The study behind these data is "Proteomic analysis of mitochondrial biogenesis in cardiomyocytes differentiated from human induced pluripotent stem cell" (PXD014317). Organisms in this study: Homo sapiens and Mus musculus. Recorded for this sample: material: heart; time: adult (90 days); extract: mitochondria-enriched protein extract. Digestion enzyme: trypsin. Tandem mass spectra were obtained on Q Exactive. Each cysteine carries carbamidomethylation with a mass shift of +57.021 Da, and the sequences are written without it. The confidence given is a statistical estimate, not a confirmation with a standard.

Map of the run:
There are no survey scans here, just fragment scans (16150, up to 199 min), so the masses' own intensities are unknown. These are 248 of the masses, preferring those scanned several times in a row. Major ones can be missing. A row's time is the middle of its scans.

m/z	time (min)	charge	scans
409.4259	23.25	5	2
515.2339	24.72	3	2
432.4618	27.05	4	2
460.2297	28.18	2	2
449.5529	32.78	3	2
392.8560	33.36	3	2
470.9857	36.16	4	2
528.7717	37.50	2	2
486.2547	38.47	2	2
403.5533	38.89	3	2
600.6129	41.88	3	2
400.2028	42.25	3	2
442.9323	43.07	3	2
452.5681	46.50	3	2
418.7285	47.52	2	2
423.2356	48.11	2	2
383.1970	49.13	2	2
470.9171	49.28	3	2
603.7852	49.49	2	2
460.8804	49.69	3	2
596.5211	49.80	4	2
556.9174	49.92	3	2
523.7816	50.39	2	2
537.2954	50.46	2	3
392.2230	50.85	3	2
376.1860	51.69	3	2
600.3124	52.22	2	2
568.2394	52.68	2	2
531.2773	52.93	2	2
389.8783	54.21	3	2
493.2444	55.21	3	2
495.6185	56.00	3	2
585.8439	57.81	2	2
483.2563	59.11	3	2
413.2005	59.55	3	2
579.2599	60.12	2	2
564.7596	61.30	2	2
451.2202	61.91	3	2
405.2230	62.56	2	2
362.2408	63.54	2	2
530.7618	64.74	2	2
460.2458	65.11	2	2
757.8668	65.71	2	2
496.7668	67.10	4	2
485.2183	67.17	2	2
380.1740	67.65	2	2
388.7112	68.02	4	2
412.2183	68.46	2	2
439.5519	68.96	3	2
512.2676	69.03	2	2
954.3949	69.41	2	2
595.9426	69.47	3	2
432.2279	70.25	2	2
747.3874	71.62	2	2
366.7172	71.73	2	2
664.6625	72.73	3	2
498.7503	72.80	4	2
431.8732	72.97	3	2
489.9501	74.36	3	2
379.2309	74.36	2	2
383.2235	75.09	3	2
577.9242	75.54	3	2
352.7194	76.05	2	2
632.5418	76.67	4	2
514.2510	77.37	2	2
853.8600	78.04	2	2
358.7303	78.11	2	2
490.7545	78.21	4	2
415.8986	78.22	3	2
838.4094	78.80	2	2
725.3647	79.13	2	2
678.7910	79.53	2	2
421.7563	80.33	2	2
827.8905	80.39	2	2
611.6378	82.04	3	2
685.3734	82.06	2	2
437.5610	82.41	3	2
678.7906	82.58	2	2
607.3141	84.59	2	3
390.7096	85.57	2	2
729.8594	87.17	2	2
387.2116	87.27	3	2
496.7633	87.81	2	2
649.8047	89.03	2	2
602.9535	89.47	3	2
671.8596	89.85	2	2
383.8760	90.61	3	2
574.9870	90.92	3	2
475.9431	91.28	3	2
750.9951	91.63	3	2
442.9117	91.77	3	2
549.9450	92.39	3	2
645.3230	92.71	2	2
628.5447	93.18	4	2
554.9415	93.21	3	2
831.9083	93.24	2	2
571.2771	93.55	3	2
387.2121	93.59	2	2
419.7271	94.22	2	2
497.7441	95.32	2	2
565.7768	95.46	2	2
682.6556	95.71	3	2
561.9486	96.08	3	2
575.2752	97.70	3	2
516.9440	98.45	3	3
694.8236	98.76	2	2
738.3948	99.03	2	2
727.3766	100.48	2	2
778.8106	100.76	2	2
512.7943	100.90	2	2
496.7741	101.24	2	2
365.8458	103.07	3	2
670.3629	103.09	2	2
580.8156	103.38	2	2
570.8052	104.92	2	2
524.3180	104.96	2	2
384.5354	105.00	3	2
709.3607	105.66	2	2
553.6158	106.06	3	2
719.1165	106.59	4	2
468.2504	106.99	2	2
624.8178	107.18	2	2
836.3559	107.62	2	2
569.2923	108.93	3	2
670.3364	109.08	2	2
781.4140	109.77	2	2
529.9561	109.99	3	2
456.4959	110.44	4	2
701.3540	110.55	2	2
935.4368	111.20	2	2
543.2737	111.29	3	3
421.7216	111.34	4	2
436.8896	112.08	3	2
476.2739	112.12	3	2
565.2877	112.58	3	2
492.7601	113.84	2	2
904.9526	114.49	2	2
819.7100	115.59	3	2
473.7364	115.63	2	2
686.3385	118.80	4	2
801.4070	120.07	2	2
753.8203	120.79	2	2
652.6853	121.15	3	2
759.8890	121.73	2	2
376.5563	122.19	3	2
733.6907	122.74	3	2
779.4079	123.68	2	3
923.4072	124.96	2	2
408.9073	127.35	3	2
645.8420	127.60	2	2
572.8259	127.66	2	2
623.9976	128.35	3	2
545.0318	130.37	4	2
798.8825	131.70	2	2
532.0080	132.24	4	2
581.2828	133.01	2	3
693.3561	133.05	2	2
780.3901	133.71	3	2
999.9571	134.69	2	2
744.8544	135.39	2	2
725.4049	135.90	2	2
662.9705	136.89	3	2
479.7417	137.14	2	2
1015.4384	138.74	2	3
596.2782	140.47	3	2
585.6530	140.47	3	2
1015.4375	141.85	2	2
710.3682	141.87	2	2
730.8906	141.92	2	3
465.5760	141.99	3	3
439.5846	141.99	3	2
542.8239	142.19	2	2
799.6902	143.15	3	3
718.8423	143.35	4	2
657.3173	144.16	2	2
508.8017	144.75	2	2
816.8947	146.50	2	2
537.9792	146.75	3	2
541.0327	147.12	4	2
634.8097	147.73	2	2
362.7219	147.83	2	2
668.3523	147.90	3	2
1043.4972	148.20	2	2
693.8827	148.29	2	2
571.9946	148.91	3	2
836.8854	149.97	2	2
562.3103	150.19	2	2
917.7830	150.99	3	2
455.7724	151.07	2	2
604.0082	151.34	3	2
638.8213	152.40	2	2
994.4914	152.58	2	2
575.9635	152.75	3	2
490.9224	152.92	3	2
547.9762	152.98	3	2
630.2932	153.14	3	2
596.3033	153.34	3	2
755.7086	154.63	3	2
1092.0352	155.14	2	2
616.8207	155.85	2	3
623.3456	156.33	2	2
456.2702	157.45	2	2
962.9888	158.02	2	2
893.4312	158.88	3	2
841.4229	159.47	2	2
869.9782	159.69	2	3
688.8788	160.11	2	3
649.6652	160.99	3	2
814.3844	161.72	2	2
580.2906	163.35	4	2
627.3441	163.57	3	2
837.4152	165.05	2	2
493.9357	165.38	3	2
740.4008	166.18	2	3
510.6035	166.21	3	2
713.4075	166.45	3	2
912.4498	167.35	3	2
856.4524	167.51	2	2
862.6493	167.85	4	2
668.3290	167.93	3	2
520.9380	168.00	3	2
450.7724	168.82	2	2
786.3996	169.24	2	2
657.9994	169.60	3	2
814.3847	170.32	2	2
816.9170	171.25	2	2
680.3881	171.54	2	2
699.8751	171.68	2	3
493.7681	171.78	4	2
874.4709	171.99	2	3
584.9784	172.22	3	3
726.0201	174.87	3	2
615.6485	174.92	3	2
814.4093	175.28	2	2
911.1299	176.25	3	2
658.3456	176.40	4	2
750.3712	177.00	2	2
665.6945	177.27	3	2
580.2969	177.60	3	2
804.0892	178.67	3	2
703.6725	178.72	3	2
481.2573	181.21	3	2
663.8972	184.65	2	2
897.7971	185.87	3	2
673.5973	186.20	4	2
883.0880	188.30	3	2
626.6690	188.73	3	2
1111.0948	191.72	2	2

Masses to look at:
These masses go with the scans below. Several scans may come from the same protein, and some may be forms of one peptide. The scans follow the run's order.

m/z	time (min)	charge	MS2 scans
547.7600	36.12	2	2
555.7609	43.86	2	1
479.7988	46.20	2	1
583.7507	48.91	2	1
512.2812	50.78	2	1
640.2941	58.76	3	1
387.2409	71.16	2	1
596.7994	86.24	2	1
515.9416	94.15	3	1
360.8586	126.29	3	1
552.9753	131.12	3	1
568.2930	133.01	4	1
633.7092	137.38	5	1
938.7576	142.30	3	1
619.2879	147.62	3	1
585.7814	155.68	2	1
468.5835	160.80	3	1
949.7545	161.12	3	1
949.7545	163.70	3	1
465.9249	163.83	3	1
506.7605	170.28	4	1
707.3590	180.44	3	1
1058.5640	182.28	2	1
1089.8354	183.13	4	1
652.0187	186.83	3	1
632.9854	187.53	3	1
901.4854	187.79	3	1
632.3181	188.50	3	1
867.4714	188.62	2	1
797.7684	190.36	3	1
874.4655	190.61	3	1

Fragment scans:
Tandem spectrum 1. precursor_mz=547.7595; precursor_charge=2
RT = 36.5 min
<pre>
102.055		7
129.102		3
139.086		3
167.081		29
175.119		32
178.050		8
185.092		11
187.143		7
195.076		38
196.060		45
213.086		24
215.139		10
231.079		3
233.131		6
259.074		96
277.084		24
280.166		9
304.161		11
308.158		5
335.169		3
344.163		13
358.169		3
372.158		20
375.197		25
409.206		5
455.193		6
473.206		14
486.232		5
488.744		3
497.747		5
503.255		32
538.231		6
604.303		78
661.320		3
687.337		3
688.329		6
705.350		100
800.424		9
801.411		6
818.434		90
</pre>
Leading candidate: EM(ox)LTTQAER
Confidence: 99%
Annotation:
102.055: a_1
175.119: y_1
187.143: internal-LT-CO
213.086: b_2-CH4SO
215.139: internal-LT
259.074: b_2-H2O
277.084: b_2
304.161: y_2
358.169: y_3-NH3
372.158: b_3-H2O
375.197: y_3
473.206: b_4-H2O
486.232: y_4-NH3
503.255: y_4
604.303: y_5
687.337: y_6-H2O
688.329: y_6-NH3
705.350: y_6
800.424: y_7-H2O
801.411: y_7-NH3
818.434: y_7

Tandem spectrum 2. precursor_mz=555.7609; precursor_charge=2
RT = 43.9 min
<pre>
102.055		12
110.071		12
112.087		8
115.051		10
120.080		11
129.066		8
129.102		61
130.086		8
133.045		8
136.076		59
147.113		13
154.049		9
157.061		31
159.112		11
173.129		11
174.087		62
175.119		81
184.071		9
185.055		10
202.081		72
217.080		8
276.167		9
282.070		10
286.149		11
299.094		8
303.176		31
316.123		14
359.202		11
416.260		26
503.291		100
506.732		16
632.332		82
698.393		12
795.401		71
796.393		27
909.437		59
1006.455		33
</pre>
Leading candidate: NSNYESIQR
Confidence: 99%
Annotation:
102.055: imm(E)
112.087: imm(R-NH3)
136.076: imm(Y)
174.087: a_2
175.119: y_1
184.071: b_2-H2O
185.055: b_2-NH3
202.081: b_2
217.080: internal-ES
286.149: y_2-NH3
299.094: b_3-NH3
303.176: y_2
316.123: b_3
416.260: y_3
503.291: y_4
632.332: y_5
795.401: y_6
909.437: y_7

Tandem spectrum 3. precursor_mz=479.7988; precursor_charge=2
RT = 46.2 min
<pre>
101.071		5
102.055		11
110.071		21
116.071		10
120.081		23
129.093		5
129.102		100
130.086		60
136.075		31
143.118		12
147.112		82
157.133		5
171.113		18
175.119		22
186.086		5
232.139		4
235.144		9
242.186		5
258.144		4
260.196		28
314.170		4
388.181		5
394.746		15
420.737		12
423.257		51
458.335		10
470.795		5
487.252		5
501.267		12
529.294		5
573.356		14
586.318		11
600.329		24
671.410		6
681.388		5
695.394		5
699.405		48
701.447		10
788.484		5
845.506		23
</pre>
Leading candidate: LGSKDVVIK
Confidence: 99%
Annotation:
129.102: y_1-H2O
130.086: y_1-NH3
143.118: a_2
147.112: y_1
171.113: b_2
242.186: y_2-H2O
258.144: b_3
260.196: y_2
314.170: internal-DVV
388.181: internal-GSKD
394.746: y_7++
423.257: y_8++
458.335: y_4
470.795: prec-H2O++
501.267: b_5
573.356: y_5
600.329: b_6
671.410: a_7
681.388: b_7-H2O
699.405: b_7
701.447: y_6
788.484: y_7
845.506: y_8

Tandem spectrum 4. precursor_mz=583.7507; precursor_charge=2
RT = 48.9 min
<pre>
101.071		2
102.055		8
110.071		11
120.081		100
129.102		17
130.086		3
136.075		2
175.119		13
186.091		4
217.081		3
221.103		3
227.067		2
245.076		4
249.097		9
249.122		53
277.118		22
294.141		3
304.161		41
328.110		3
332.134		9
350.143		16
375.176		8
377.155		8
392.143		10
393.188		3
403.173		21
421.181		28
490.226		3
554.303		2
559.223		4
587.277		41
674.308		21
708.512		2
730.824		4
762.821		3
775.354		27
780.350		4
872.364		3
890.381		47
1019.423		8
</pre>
Leading candidate: FEDTSPADER
Confidence: 99%
Annotation:
102.055: imm(E)
120.081: imm(F)
175.119: y_1
217.081: internal-DT
227.067: internal-ED-H2O
245.076: internal-ED
249.122: a_2
277.118: b_2
294.141: y_5++
304.161: y_2
392.143: b_3
490.226: y_4
587.277: y_5
674.308: y_6
775.354: y_7
872.364: y_8-H2O
890.381: y_8
1019.423: y_9

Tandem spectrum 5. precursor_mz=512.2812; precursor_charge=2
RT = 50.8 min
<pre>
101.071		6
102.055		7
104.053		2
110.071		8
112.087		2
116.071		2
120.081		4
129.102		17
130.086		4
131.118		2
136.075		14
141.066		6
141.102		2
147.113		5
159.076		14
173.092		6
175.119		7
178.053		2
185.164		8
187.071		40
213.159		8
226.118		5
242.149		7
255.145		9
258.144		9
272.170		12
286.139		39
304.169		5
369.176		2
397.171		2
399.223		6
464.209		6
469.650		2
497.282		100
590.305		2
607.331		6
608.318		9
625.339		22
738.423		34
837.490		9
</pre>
Leading candidate: GEVLQPQPR
Confidence: 99%
Annotation:
101.071: imm(Q)
102.055: imm(E)
112.087: imm(R-NH3)
159.076: a_2
175.119: y_1
185.164: internal-VL-CO
187.071: b_2
213.159: internal-VL
226.118: internal-QP
242.149: internal-LQ
255.145: y_2-NH3
258.144: a_3
272.170: y_2
286.139: b_3
399.223: b_4
497.282: y_4
608.318: y_5-NH3
625.339: y_5
738.423: y_6
837.490: y_7

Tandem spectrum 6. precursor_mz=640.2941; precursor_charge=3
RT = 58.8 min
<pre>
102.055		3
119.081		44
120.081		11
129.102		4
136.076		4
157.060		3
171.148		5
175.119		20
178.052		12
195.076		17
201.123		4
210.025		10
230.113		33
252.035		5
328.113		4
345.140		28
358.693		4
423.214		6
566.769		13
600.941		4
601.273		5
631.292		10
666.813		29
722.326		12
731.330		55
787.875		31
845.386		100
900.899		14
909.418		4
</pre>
Leading candidate: TQDIEAEASEERQQER
Confidence: 99%
Annotation:
102.055: imm(E)
175.119: y_1
230.113: b_2
328.113: b_3-NH3
345.140: b_3
358.693: y_5++
423.214: y_6++
566.769: y_9++
631.292: y_10++
666.813: y_11++
722.326: y_12-H2O++
731.330: y_12++
787.875: y_13++
845.386: y_14++
900.899: y_15-NH3++
909.418: y_15++

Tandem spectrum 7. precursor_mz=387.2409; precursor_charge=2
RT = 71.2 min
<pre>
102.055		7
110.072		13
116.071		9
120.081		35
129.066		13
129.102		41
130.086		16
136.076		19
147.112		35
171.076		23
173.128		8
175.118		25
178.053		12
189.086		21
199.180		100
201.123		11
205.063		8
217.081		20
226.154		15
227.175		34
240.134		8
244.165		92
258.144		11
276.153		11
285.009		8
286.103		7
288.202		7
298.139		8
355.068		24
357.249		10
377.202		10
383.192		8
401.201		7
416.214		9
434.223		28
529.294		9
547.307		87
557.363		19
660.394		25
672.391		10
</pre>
Leading candidate: LLLGTEK
Confidence: 99%
Annotation:
102.055: imm(E)
129.102: y_1-H2O
130.086: y_1-NH3
147.112: y_1
199.180: a_2
227.175: b_2
258.144: y_2-H2O
276.153: y_2
377.202: y_3
401.201: internal-LGTE
416.214: y_4-H2O
434.223: y_4
529.294: y_5-H2O
547.307: y_5
660.394: y_6

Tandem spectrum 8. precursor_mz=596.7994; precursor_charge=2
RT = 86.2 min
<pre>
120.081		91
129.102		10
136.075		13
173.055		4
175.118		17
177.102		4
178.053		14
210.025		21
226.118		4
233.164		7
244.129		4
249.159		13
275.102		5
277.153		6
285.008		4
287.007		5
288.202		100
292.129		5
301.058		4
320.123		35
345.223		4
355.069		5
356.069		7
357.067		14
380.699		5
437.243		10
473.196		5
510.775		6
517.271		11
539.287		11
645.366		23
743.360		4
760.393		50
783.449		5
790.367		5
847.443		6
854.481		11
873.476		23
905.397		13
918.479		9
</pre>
Leading candidate: DGFIDKNDLR
Confidence: 99%
Annotation:
120.081: imm(F)
173.055: b_2
175.118: y_1
244.129: internal-DK
288.202: y_2
292.129: a_3
320.123: b_3
380.699: y_6++
437.243: y_7++
473.196: internal-DKND
510.775: y_8++
517.271: y_4
539.287: y_9++
645.366: y_5
743.360: y_6-NH3
760.393: y_6
790.367: b_7
873.476: y_7
905.397: b_8

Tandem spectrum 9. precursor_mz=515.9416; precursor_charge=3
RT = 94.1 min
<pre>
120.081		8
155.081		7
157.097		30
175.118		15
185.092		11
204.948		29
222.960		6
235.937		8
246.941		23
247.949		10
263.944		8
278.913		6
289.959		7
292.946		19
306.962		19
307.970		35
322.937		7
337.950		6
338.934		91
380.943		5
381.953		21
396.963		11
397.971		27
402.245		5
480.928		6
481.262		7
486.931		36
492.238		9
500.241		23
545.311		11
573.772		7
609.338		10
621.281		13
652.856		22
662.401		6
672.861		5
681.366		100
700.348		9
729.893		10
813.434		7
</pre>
Leading candidate: SPGSQGVRDFIVQR
Confidence: 99%
Annotation:
120.081: imm(F)
157.097: a_2
175.118: y_1
185.092: b_2
402.245: y_3
486.931: y_13+++
545.311: y_9++
609.338: y_10++
652.856: y_11++
662.401: y_5
681.366: y_12++
729.893: y_13++

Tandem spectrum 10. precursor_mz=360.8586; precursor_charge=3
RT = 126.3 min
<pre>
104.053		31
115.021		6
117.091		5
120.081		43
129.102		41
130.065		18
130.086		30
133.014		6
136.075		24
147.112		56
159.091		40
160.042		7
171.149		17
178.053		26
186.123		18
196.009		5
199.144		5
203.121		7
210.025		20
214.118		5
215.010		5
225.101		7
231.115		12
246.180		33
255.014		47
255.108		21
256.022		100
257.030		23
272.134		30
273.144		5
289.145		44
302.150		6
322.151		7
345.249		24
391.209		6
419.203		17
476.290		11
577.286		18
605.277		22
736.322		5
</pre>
Leading candidate: DRFWMVVK
Confidence: 99%
Annotation:
104.053: imm(M)
120.081: imm(F)
129.102: y_1-H2O
130.086: y_1-NH3
147.112: y_1
159.091: imm(W)
171.149: internal-VV-CO
199.144: internal-VV
203.121: internal-MV-CO
231.115: internal-MV
246.180: y_2
255.108: b_2-NH3
272.134: b_2
345.249: y_3
391.209: a_3
419.203: b_3
476.290: y_4
577.286: a_4
605.277: b_4
736.322: b_5

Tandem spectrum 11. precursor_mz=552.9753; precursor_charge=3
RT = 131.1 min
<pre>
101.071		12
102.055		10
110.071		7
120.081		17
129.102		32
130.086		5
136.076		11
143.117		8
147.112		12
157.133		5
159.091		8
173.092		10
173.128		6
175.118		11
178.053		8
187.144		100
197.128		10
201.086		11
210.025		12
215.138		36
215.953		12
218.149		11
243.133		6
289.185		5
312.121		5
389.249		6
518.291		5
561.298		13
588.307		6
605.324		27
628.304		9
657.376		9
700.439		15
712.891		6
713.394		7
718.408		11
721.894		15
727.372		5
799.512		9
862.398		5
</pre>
Leading candidate: TLEAEADKVGLQLAAK
Confidence: 90%
Annotation:
101.071: imm(Q)
102.055: imm(E)
129.102: y_1-H2O
130.086: y_1-NH3
147.112: y_1
173.092: internal-EA-CO
187.144: a_2
197.128: b_2-H2O
201.086: internal-EA
215.138: b_2
218.149: y_2
243.133: internal-LE
289.185: y_3
657.376: y_13++
700.439: y_7
712.891: y_14-H2O++
713.394: y_14-H2O++ isotope
721.894: y_14++
799.512: y_8

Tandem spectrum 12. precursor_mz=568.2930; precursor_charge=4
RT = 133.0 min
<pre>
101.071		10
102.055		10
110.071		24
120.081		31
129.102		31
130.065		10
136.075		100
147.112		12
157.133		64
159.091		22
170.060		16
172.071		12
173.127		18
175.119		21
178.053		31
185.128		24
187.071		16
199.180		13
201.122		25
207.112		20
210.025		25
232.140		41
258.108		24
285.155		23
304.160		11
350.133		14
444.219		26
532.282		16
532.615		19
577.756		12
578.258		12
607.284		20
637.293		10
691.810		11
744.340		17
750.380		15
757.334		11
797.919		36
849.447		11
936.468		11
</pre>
Leading candidate: ALYADAAPGDKNLLLHYPDGR
Confidence: 90%
Annotation:
110.071: imm(H)
136.075: imm(Y)
157.133: a_2
175.119: y_1
185.128: b_2
187.071: internal-AD
232.140: y_2
258.108: internal-ADA
350.133: internal-YAD
444.219: y_4
532.282: y_14+++
532.615: y_14+++ isotope
607.284: y_5
744.340: y_6
797.919: y_14++

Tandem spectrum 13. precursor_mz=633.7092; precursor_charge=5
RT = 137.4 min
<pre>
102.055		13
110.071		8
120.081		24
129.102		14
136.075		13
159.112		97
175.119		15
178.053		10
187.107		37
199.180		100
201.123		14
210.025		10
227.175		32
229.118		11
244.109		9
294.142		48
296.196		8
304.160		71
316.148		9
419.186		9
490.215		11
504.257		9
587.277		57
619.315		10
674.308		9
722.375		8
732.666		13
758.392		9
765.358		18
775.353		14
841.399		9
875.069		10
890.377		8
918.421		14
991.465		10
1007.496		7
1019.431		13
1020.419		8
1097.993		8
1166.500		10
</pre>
Compared with scan 4, this peptide measures about 1998.02 Da heavier. Recurring here: that scan's y_1, y_2, y_5, y_5++, y_6, y_7, y_8 and y_9.
Leading candidate: LISVETDIVVDHYKEEKFEDTSPADER
Confidence: 99%
Annotation:
102.055: imm(E)
110.071: imm(H)
120.081: imm(F)
136.075: imm(Y)
159.112: internal-SV-CO
175.119: y_1
187.107: internal-SV
199.180: a_2
201.123: internal-IS
227.175: b_2
229.118: internal-VE
294.142: y_5++
296.196: b_3-H2O
304.160: y_2
316.148: internal-SVE
419.186: y_3
587.277: y_5
674.308: y_6
758.392: b_7
765.358: y_19+++
775.353: y_7
841.399: y_21+++
875.069: y_22+++
890.377: y_8
1019.431: y_9
1097.993: y_18++
1166.500: y_10

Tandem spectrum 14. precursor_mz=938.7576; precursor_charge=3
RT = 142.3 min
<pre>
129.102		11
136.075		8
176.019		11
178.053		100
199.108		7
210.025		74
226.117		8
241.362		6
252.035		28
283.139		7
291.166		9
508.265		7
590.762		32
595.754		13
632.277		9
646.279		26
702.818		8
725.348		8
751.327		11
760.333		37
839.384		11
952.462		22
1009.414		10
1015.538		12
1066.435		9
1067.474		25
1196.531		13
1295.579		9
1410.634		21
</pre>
Leading candidate: TPGATGHEEEGPQLDVEDLNTGFEGSK
Confidence: 90%
Annotation:
129.102: y_1-H2O
199.108: b_2
226.117: internal-PGA
283.139: internal-GPQ
291.166: y_3
646.279: b_13++
702.818: b_14++
725.348: y_7
751.327: b_8
760.333: b_15++
839.384: y_8
952.462: y_9
1009.414: b_10
1066.435: b_11
1067.474: y_10
1196.531: y_11
1295.579: y_12
1410.634: y_13

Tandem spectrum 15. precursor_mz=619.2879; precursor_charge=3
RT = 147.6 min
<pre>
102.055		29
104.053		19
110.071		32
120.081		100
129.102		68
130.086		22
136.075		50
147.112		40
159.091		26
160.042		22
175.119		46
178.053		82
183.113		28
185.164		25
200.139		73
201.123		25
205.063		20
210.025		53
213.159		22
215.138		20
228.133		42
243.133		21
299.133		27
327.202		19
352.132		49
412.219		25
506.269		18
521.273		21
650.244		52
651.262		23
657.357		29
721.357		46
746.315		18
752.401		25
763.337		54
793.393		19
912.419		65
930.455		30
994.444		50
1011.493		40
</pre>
Leading candidate: M(ox)GFPSNIVDSAAENM(ox)IK
Confidence: 90%
Annotation:
102.055: imm(E)
104.053: imm(M)
120.081: imm(F)
129.102: y_1-H2O
130.086: y_1-NH3
147.112: y_1
205.063: b_2
299.133: internal-PSN
327.202: internal-NIV
352.132: b_3
412.219: internal-PSNI
521.273: y_4
657.357: y_6-CH4SO
721.357: y_6
746.315: b_7-NH3
763.337: b_7
930.455: y_9-CH4SO
994.444: y_9

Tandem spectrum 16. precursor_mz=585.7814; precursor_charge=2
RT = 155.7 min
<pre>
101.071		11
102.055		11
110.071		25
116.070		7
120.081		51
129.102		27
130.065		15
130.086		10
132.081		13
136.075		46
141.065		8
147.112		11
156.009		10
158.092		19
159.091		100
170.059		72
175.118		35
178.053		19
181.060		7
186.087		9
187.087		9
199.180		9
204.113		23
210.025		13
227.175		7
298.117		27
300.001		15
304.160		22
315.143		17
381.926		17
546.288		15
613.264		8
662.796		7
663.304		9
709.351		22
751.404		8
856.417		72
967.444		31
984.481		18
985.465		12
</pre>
Leading candidate: WQFYLEER
Confidence: 99%
Annotation:
101.071: imm(Q)
102.055: imm(E)
120.081: imm(F)
136.075: imm(Y)
158.092: y_1-NH3
159.091: imm(W)
175.118: y_1
298.117: b_2-NH3
304.160: y_2
315.143: b_2
546.288: y_4
709.351: y_5
856.417: y_6
967.444: y_7-NH3
984.481: y_7

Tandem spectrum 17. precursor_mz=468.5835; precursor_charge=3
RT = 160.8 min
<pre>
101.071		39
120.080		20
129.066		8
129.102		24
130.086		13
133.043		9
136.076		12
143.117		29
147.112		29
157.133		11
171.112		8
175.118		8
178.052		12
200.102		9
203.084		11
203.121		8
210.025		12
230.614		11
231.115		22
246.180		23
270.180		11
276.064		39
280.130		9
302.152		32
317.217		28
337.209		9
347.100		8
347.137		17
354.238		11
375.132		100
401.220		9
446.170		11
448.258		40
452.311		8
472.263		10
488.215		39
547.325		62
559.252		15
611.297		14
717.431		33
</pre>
Leading candidate: CDVIAQGIVMAVK
Confidence: 99%
Annotation:
101.071: imm(Q)
129.102: y_1-H2O
130.086: y_1-NH3
133.043: a_1
143.117: internal-GI-CO
147.112: y_1
171.112: internal-GI
200.102: internal-AQ
203.084: internal-MA
203.121: internal-VM-CO
231.115: internal-VM
246.180: y_2
270.180: internal-GIV
276.064: b_2
302.152: internal-VMA
317.217: y_3
347.137: a_3
375.132: b_3
401.220: internal-GIVM
448.258: y_4
488.215: b_4
547.325: y_5
559.252: b_5
717.431: y_7

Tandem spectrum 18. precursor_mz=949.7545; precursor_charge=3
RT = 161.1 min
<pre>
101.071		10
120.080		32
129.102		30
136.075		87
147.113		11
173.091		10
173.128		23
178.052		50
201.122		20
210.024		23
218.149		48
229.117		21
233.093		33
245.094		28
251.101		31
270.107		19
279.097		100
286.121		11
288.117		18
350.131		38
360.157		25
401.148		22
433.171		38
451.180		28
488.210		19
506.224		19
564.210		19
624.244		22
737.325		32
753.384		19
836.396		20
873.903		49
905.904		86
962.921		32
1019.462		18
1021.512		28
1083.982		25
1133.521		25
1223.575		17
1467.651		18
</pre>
Leading candidate: YDATMVEINPM(ox)VEDSDGKVLCMDAK
Confidence: 99%
Annotation:
129.102: y_1-H2O
136.075: imm(Y)
147.113: y_1
173.091: internal-AT
201.122: y_2-NH3
218.149: y_2
229.117: internal-VE
233.093: internal-TM
245.094: internal-PM(ox)
251.101: a_2
270.107: internal-DAT-H2O
279.097: b_2
288.117: internal-DAT
350.131: b_3
360.157: y_6-H2O++
433.171: b_4-H2O
451.180: b_4
564.210: b_5-H2O
624.244: y_5
737.325: y_6
836.396: y_7
873.903: y_16-CH4SO++
905.904: y_16++
962.921: y_17++
1019.462: y_18++
1021.512: y_9
1083.982: y_19++
1133.521: y_20++
1223.575: y_11
1467.651: y_13

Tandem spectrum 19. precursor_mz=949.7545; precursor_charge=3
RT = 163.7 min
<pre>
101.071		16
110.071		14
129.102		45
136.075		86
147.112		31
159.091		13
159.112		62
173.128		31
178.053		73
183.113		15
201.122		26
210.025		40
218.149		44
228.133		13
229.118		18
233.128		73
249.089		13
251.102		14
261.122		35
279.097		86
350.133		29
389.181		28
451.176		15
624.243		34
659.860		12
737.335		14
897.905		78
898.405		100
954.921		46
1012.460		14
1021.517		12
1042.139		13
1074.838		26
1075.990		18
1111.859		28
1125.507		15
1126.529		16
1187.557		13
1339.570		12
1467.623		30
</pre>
The same precursor as scan 18, but 3 min later. A modification may sit on another residue here, which would move the fragments between the two sites. The peaks in common include scan 18's b_3, b_4, y_1, y_2, y_5, y_6, y_9 and y_13.
Leading candidate: YDATM(ox)VEINPMVEDSDGKVLCMDAK
Confidence: 99%
Annotation:
129.102: y_1-H2O
136.075: imm(Y)
147.112: y_1
201.122: y_2-NH3
218.149: y_2
228.133: internal-IN
229.118: internal-VE
249.089: internal-TM(ox)
251.102: a_2
279.097: b_2
350.133: b_3
451.176: b_4
624.243: y_5
737.335: y_6
897.905: y_16++
898.405: y_16++ isotope
954.921: y_17++
1021.517: y_9
1075.990: y_19++
1125.507: y_20++
1467.623: y_13

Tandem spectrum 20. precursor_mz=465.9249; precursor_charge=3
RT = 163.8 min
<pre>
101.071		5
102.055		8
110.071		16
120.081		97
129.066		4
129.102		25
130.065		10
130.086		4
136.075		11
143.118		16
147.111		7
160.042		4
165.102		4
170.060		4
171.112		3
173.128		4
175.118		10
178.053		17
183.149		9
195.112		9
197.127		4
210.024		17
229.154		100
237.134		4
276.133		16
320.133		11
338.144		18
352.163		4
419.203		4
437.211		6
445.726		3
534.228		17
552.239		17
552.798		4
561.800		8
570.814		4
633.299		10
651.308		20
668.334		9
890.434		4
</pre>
Leading candidate: EAHVDVKFQLPI
Confidence: 90%
Annotation:
101.071: imm(Q)
102.055: a_1
110.071: imm(H)
120.081: imm(F)
229.154: y_2
237.134: internal-HV
276.133: internal-FQ
320.133: b_3-H2O
338.144: b_3
352.163: internal-HVD
419.203: b_4-H2O
437.211: b_4
534.228: b_5-H2O
552.239: b_5
633.299: b_6-H2O
651.308: b_6

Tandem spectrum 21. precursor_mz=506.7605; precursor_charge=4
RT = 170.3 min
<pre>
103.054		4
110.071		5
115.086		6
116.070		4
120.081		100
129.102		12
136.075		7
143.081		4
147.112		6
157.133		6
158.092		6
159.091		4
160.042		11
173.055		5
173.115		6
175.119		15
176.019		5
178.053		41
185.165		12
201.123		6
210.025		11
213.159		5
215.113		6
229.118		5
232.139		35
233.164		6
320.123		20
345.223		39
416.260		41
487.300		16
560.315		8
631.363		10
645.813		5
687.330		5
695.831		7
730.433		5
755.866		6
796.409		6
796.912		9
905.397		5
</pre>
Compared with scan 8, the neutral mass is about 831.43 Da heavier. Shared peaks include that scan's b_2, b_3, b_8 and y_1. Shifted by that mass, divided by the ion's charge: scan 8's y_6++ to 796.409 (y_14++ here).
Leading candidate: DGFIDKNDLRDTFAALGR
Confidence: 99%
Annotation:
115.086: internal-AA-CO
120.081: imm(F)
143.081: internal-AA
158.092: y_1-NH3
173.055: b_2
173.115: y_3++
175.119: y_1
201.123: internal-ID-CO
215.113: y_2-NH3
229.118: internal-ID
232.139: y_2
320.123: b_3
345.223: y_3
416.260: y_4
487.300: y_5
560.315: y_10++
695.831: b_12++
796.409: y_14++
796.912: y_14++ isotope
905.397: b_8

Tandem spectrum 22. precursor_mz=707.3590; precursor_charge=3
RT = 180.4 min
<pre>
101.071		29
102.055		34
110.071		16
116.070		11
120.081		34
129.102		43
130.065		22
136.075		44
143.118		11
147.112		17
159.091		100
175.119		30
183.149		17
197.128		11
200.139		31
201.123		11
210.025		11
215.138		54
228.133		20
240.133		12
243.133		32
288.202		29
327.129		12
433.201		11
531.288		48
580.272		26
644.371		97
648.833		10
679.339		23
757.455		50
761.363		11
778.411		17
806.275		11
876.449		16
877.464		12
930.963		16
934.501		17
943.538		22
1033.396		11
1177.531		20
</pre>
Leading candidate: LEQAEKGYEEWLLNEIR
Confidence: 90%
Annotation:
101.071: imm(Q)
102.055: imm(E)
136.075: imm(Y)
159.091: imm(W)
175.119: y_1
200.139: internal-LN-CO
215.138: a_2
228.133: internal-LN
243.133: b_2
288.202: y_2
531.288: y_4
580.272: b_10-H2O++
644.371: y_5
757.455: y_6
930.963: y_15-NH3++
943.538: y_7
1177.531: b_10

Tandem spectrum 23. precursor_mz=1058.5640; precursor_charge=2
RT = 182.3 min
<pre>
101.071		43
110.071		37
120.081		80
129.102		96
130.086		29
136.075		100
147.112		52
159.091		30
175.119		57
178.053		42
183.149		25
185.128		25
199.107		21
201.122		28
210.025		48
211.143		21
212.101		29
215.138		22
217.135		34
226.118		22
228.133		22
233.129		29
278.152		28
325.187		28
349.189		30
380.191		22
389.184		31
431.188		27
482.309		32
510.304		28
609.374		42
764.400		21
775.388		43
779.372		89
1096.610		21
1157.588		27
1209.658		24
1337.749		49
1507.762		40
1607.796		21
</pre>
Leading candidate: KGPNIVGPYGILQPFADAMK
Confidence: 90%
Annotation:
101.071: imm(Q)
120.081: imm(F)
129.102: y_1-H2O
130.086: y_1-NH3
136.075: imm(Y)
147.112: y_1
212.101: internal-PN
226.118: internal-QP
228.133: internal-NI
278.152: y_2
325.187: internal-PNI
349.189: y_3
380.191: b_4-NH3
431.188: internal-PFAD
482.309: a_5
510.304: b_5
609.374: b_6
779.372: y_7
1096.610: b_11
1337.749: b_13
1507.762: y_14

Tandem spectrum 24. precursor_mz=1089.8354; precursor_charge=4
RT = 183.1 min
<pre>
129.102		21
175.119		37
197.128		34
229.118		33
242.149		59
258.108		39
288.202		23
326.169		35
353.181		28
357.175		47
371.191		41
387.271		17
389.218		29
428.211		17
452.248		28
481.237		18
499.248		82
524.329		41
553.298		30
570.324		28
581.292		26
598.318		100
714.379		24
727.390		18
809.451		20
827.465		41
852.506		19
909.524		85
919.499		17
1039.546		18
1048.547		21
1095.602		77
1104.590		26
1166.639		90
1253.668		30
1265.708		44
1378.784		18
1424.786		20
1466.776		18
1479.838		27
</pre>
Leading candidate: AAVEQVPVEPYKIPLSQAEVIQEGSDVTLVAWGTQVHVIR
Confidence: 90%
Annotation:
175.119: y_1
197.128: internal-VP
229.118: internal-VE
242.149: b_3
258.108: internal-EQ
288.202: y_2
326.169: internal-PVE
353.181: b_4-H2O
357.175: internal-VEQ
371.191: b_4
387.271: y_3
389.218: internal-PYK
428.211: internal-AVEQ
481.237: b_5-H2O
499.248: b_5
524.329: y_4
570.324: a_6
581.292: b_6-NH3
598.318: b_6
714.379: internal-PVEPYK
809.451: b_15-NH3++
852.506: y_7
909.524: y_8
919.499: y_17++
1095.602: y_9
1104.590: y_20++
1166.639: y_10
1253.668: y_34+++
1265.708: y_11
1378.784: y_12
1424.786: b_13
1466.776: y_27++
1479.838: y_13

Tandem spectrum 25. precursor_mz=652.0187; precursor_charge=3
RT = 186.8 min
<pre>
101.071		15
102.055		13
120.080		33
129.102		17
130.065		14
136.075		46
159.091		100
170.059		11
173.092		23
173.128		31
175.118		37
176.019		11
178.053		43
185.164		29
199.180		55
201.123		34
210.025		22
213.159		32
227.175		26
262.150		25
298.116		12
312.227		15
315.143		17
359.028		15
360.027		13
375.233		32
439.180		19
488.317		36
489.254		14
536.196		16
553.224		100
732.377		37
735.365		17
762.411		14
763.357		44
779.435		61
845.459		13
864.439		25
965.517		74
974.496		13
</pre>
Leading candidate: LLPPEDNPLWQYLLSR
Confidence: 90%
Annotation:
101.071: imm(Q)
102.055: imm(E)
136.075: imm(Y)
159.091: imm(W)
173.128: internal-LS-CO
175.118: y_1
199.180: a_2
201.123: internal-LS
227.175: b_2
262.150: y_2
315.143: internal-WQ
375.233: y_3
439.180: internal-PPED
488.317: y_4
553.224: internal-PPEDN
762.411: y_6-NH3
779.435: y_6
864.439: y_14++
965.517: y_7

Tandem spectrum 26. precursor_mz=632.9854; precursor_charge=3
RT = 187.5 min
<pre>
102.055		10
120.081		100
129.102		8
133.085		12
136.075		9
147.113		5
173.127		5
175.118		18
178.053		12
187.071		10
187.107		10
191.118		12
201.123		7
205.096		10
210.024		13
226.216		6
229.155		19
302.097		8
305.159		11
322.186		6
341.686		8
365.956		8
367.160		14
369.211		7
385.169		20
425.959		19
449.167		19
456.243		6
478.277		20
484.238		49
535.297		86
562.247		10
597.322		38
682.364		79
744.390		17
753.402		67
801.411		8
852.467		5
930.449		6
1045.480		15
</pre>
Leading candidate: DPTAVIFGEDVAFGGVFR
Confidence: 99%
Annotation:
102.055: imm(E)
120.081: imm(F)
175.118: y_1
187.071: internal-GE
205.096: internal-FG
302.097: internal-GED
305.159: y_2-NH3
322.186: y_2
341.686: y_6++
367.160: b_4-H2O
369.211: internal-PTAV
385.169: b_4
449.167: internal-FGED
456.243: a_5
478.277: y_4
484.238: b_5
535.297: y_5
597.322: b_6
682.364: y_6
744.390: b_7
753.402: y_7
801.411: b_8
852.467: y_8
930.449: b_9
1045.480: b_10

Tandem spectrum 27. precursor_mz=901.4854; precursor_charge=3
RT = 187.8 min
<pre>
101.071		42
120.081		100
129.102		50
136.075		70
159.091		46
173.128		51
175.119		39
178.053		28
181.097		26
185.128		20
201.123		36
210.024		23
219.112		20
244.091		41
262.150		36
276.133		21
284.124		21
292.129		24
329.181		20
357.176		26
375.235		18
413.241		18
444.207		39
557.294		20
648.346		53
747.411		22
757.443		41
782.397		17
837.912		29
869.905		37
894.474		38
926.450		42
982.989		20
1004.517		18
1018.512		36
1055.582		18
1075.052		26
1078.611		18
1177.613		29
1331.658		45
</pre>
Leading candidate: FAGFGIGLASLFTENVLAHPCIVLR
Confidence: 90%
Annotation:
120.081: imm(F)
175.119: y_1
219.112: b_2
276.133: b_3
757.443: y_6
1055.582: y_19++
1078.611: y_9

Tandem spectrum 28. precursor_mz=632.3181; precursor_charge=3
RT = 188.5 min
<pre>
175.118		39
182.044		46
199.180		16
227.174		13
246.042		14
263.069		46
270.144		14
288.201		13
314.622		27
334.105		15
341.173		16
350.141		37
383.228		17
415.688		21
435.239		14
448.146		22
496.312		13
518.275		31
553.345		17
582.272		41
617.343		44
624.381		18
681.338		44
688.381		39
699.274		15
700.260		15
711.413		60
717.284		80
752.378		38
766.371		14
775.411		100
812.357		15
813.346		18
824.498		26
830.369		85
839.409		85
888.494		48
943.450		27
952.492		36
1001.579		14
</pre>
Leading candidate: CPPSTVSTAKKGSQGHPR
Confidence: 50%
Annotation:
175.118: y_1
341.173: y_6++
681.338: y_6
812.357: b_8-H2O
830.369: b_8

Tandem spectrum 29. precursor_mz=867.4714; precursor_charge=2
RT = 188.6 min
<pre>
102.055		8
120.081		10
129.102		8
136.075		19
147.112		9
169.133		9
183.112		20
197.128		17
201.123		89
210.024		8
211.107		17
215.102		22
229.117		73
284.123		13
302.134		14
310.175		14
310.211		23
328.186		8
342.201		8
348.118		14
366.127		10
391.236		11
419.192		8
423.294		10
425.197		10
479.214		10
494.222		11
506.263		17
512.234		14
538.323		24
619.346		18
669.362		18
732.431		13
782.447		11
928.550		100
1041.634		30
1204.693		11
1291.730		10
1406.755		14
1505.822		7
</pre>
Leading candidate: EVVDSYLPVILDMIK
Confidence: 99%
Annotation:
102.055: a_1
129.102: y_1-H2O
136.075: imm(Y)
147.112: y_1
169.133: internal-PV-CO
197.128: internal-PV
201.123: a_2
211.107: b_2-H2O
215.102: internal-VD
229.117: b_2
284.123: internal-VDS-H2O
302.134: internal-VDS
310.175: b_3-H2O
310.211: internal-LPV
328.186: b_3
342.201: internal-ILD
348.118: internal-DSY-H2O
366.127: internal-DSY
391.236: y_3
423.294: internal-LPVI
425.197: b_4-H2O
479.214: internal-DSYL
506.263: y_4
512.234: b_5-H2O
538.323: internal-PVILD
619.346: y_5
669.362: internal-PVILDM
732.431: y_6
928.550: y_8
1041.634: y_9
1204.693: y_10
1291.730: y_11
1406.755: y_12
1505.822: y_13

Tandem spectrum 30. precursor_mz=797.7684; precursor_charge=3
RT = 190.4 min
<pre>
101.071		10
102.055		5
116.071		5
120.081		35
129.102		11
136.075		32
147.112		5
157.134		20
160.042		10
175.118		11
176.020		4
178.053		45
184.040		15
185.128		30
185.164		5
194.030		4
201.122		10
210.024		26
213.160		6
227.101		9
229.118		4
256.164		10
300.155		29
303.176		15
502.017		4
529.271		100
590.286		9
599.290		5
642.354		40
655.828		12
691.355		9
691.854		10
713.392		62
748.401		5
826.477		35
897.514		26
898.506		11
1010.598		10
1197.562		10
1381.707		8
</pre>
Leading candidate: ALDLGTFTGYSALALALALPEAGR
Confidence: 90%
Annotation:
102.055: imm(E)
120.081: imm(F)
136.075: imm(Y)
157.134: a_2
175.118: y_1
185.128: b_2
201.122: internal-LD-CO
227.101: internal-PE
229.118: internal-LD
256.164: internal-ALA
300.155: b_3
303.176: y_3
529.271: y_5
642.354: y_6
713.392: y_7
826.477: y_8
897.514: y_9
1010.598: y_10
1381.707: b_14

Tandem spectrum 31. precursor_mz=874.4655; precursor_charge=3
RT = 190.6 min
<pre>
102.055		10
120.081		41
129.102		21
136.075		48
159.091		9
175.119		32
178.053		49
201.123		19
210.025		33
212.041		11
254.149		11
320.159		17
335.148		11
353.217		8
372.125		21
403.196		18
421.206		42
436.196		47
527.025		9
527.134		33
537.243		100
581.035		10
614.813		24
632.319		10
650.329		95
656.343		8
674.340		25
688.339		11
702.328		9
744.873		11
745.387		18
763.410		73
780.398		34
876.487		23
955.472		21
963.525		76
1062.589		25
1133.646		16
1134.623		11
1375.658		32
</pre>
Leading candidate: VGYTPGVLTDATAELAVSLLLTTCR
Confidence: 99%
Annotation:
102.055: imm(E)
129.102: a_2
136.075: imm(Y)
175.119: y_1
201.123: internal-SL
254.149: internal-PGV
320.159: b_3
335.148: y_2
403.196: b_4-H2O
421.206: b_4
436.196: y_3
537.243: y_4
632.319: y_5-H2O
650.329: y_5
656.343: b_7-H2O
674.340: b_7
763.410: y_6
876.487: y_7
963.525: y_8
1062.589: y_9
1375.658: b_14

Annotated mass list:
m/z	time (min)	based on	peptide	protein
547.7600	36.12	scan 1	EM(ox)LTTQAER	Myl2
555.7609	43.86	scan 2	NSNYESIQR	Pptc7
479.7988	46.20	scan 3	LGSKDVVIK	Sucla2
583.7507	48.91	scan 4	FEDTSPADER	Trap1
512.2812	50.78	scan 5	GEVLQPQPR	Comtd1
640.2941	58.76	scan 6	TQDIEAEASEERQQER	Srl
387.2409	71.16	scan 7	LLLGTEK	Psap
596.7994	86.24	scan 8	DGFIDKNDLR	Myl2
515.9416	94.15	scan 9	SPGSQGVRDFIVQR	Ndufa2
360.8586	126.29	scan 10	DRFWMVVK	Mtarc2
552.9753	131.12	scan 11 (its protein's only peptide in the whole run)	TLEAEADKVGLQLAAK	Oma1 (rests on one peptide)
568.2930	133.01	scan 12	ALYADAAPGDKNLLLHYPDGR	Srl
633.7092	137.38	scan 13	LISVETDIVVDHYKEEKFEDTSPADER	Trap1
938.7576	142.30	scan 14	TPGATGHEEEGPQLDVEDLNTGFEGSK	Srl
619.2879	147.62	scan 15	M(ox)GFPSNIVDSAAENM(ox)IK	Sucla2
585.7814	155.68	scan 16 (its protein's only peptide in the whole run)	WQFYLEER	ADPRHL1 (rests on one peptide)
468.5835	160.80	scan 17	CDVIAQGIVMAVK	Sucla2
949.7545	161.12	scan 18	YDATMVEINPM(ox)VEDSDGKVLCMDAK	Sucla2
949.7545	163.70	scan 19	YDATM(ox)VEINPMVEDSDGKVLCMDAK	Sucla2
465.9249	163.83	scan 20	EAHVDVKFQLPI	Sucla2
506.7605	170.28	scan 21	DGFIDKNDLRDTFAALGR	Myl2
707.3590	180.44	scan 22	LEQAEKGYEEWLLNEIR	Actn2 (or a close relative)
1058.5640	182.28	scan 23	KGPNIVGPYGILQPFADAMK	Mtnd1
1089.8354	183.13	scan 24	AAVEQVPVEPYKIPLSQAEVIQEGSDVTLVAWGTQVHVIR	Bckdhb
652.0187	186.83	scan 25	LLPPEDNPLWQYLLSR	Comtd1
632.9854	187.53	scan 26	DPTAVIFGEDVAFGGVFR	Bckdhb
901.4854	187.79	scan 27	FAGFGIGLASLFTENVLAHPCIVLR	Slc25a46
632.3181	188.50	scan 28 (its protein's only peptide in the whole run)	CPPSTVSTAKKGSQGHPR (only a guess)	Lgals12, if the peptide is right (rests on one peptide)
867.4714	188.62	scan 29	EVVDSYLPVILDMIK	Psap
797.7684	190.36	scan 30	ALDLGTFTGYSALALALALPEAGR	Comtd1
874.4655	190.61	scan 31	VGYTPGVLTDATAELAVSLLLTTCR	Grhpr

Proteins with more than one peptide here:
- Scans 1, 8 and 21: 3 peptides of Myosin regulatory light chain 2, ventricular/cardiac muscle isoform (Myl2, P51667). These scans cover residues 41-58 and 121-129 of its 166 residues.
- Scans 3, 15, 17, 18, 19 and 20: 5 peptides of Succinate--CoA ligase [ADP-forming] subunit beta, mitochondrial (Sucla2, Q9Z2I9). These scans cover residues 90-98, 226-242, 250-274, 384-396 and 452-463 of its 463 residues.
- Scans 4 and 13: 2 peptides of Heat shock protein 75 kDa, mitochondrial (Trap1, Q9CQN1). These scans cover residues 549-575 of its 706 residues.
- Scans 5, 25 and 30: 3 peptides of Catechol O-methyltransferase domain-containing protein 1 (Comtd1, Q8BIG7). These scans cover residues 46-61, 106-129 and 217-225 of its 262 residues.
- Scans 6, 12 and 14: 3 peptides of Isoform 2 of Sarcalumenin (Srl, Q7TQ48-1). These scans cover residues 54-74 and 407-449 of its 910 residues.
- Scans 7 and 29: 2 peptides of Prosaposin (Psap, Q61207). These scans cover residues 108-122 and 521-527 of its 557 residues.
- Scans 24 and 26: 2 peptides of 2-oxoisovalerate dehydrogenase subunit beta, mitochondrial (Bckdhb, Q6P3A8). These scans cover residues 86-103 and 244-283 of its 390 residues.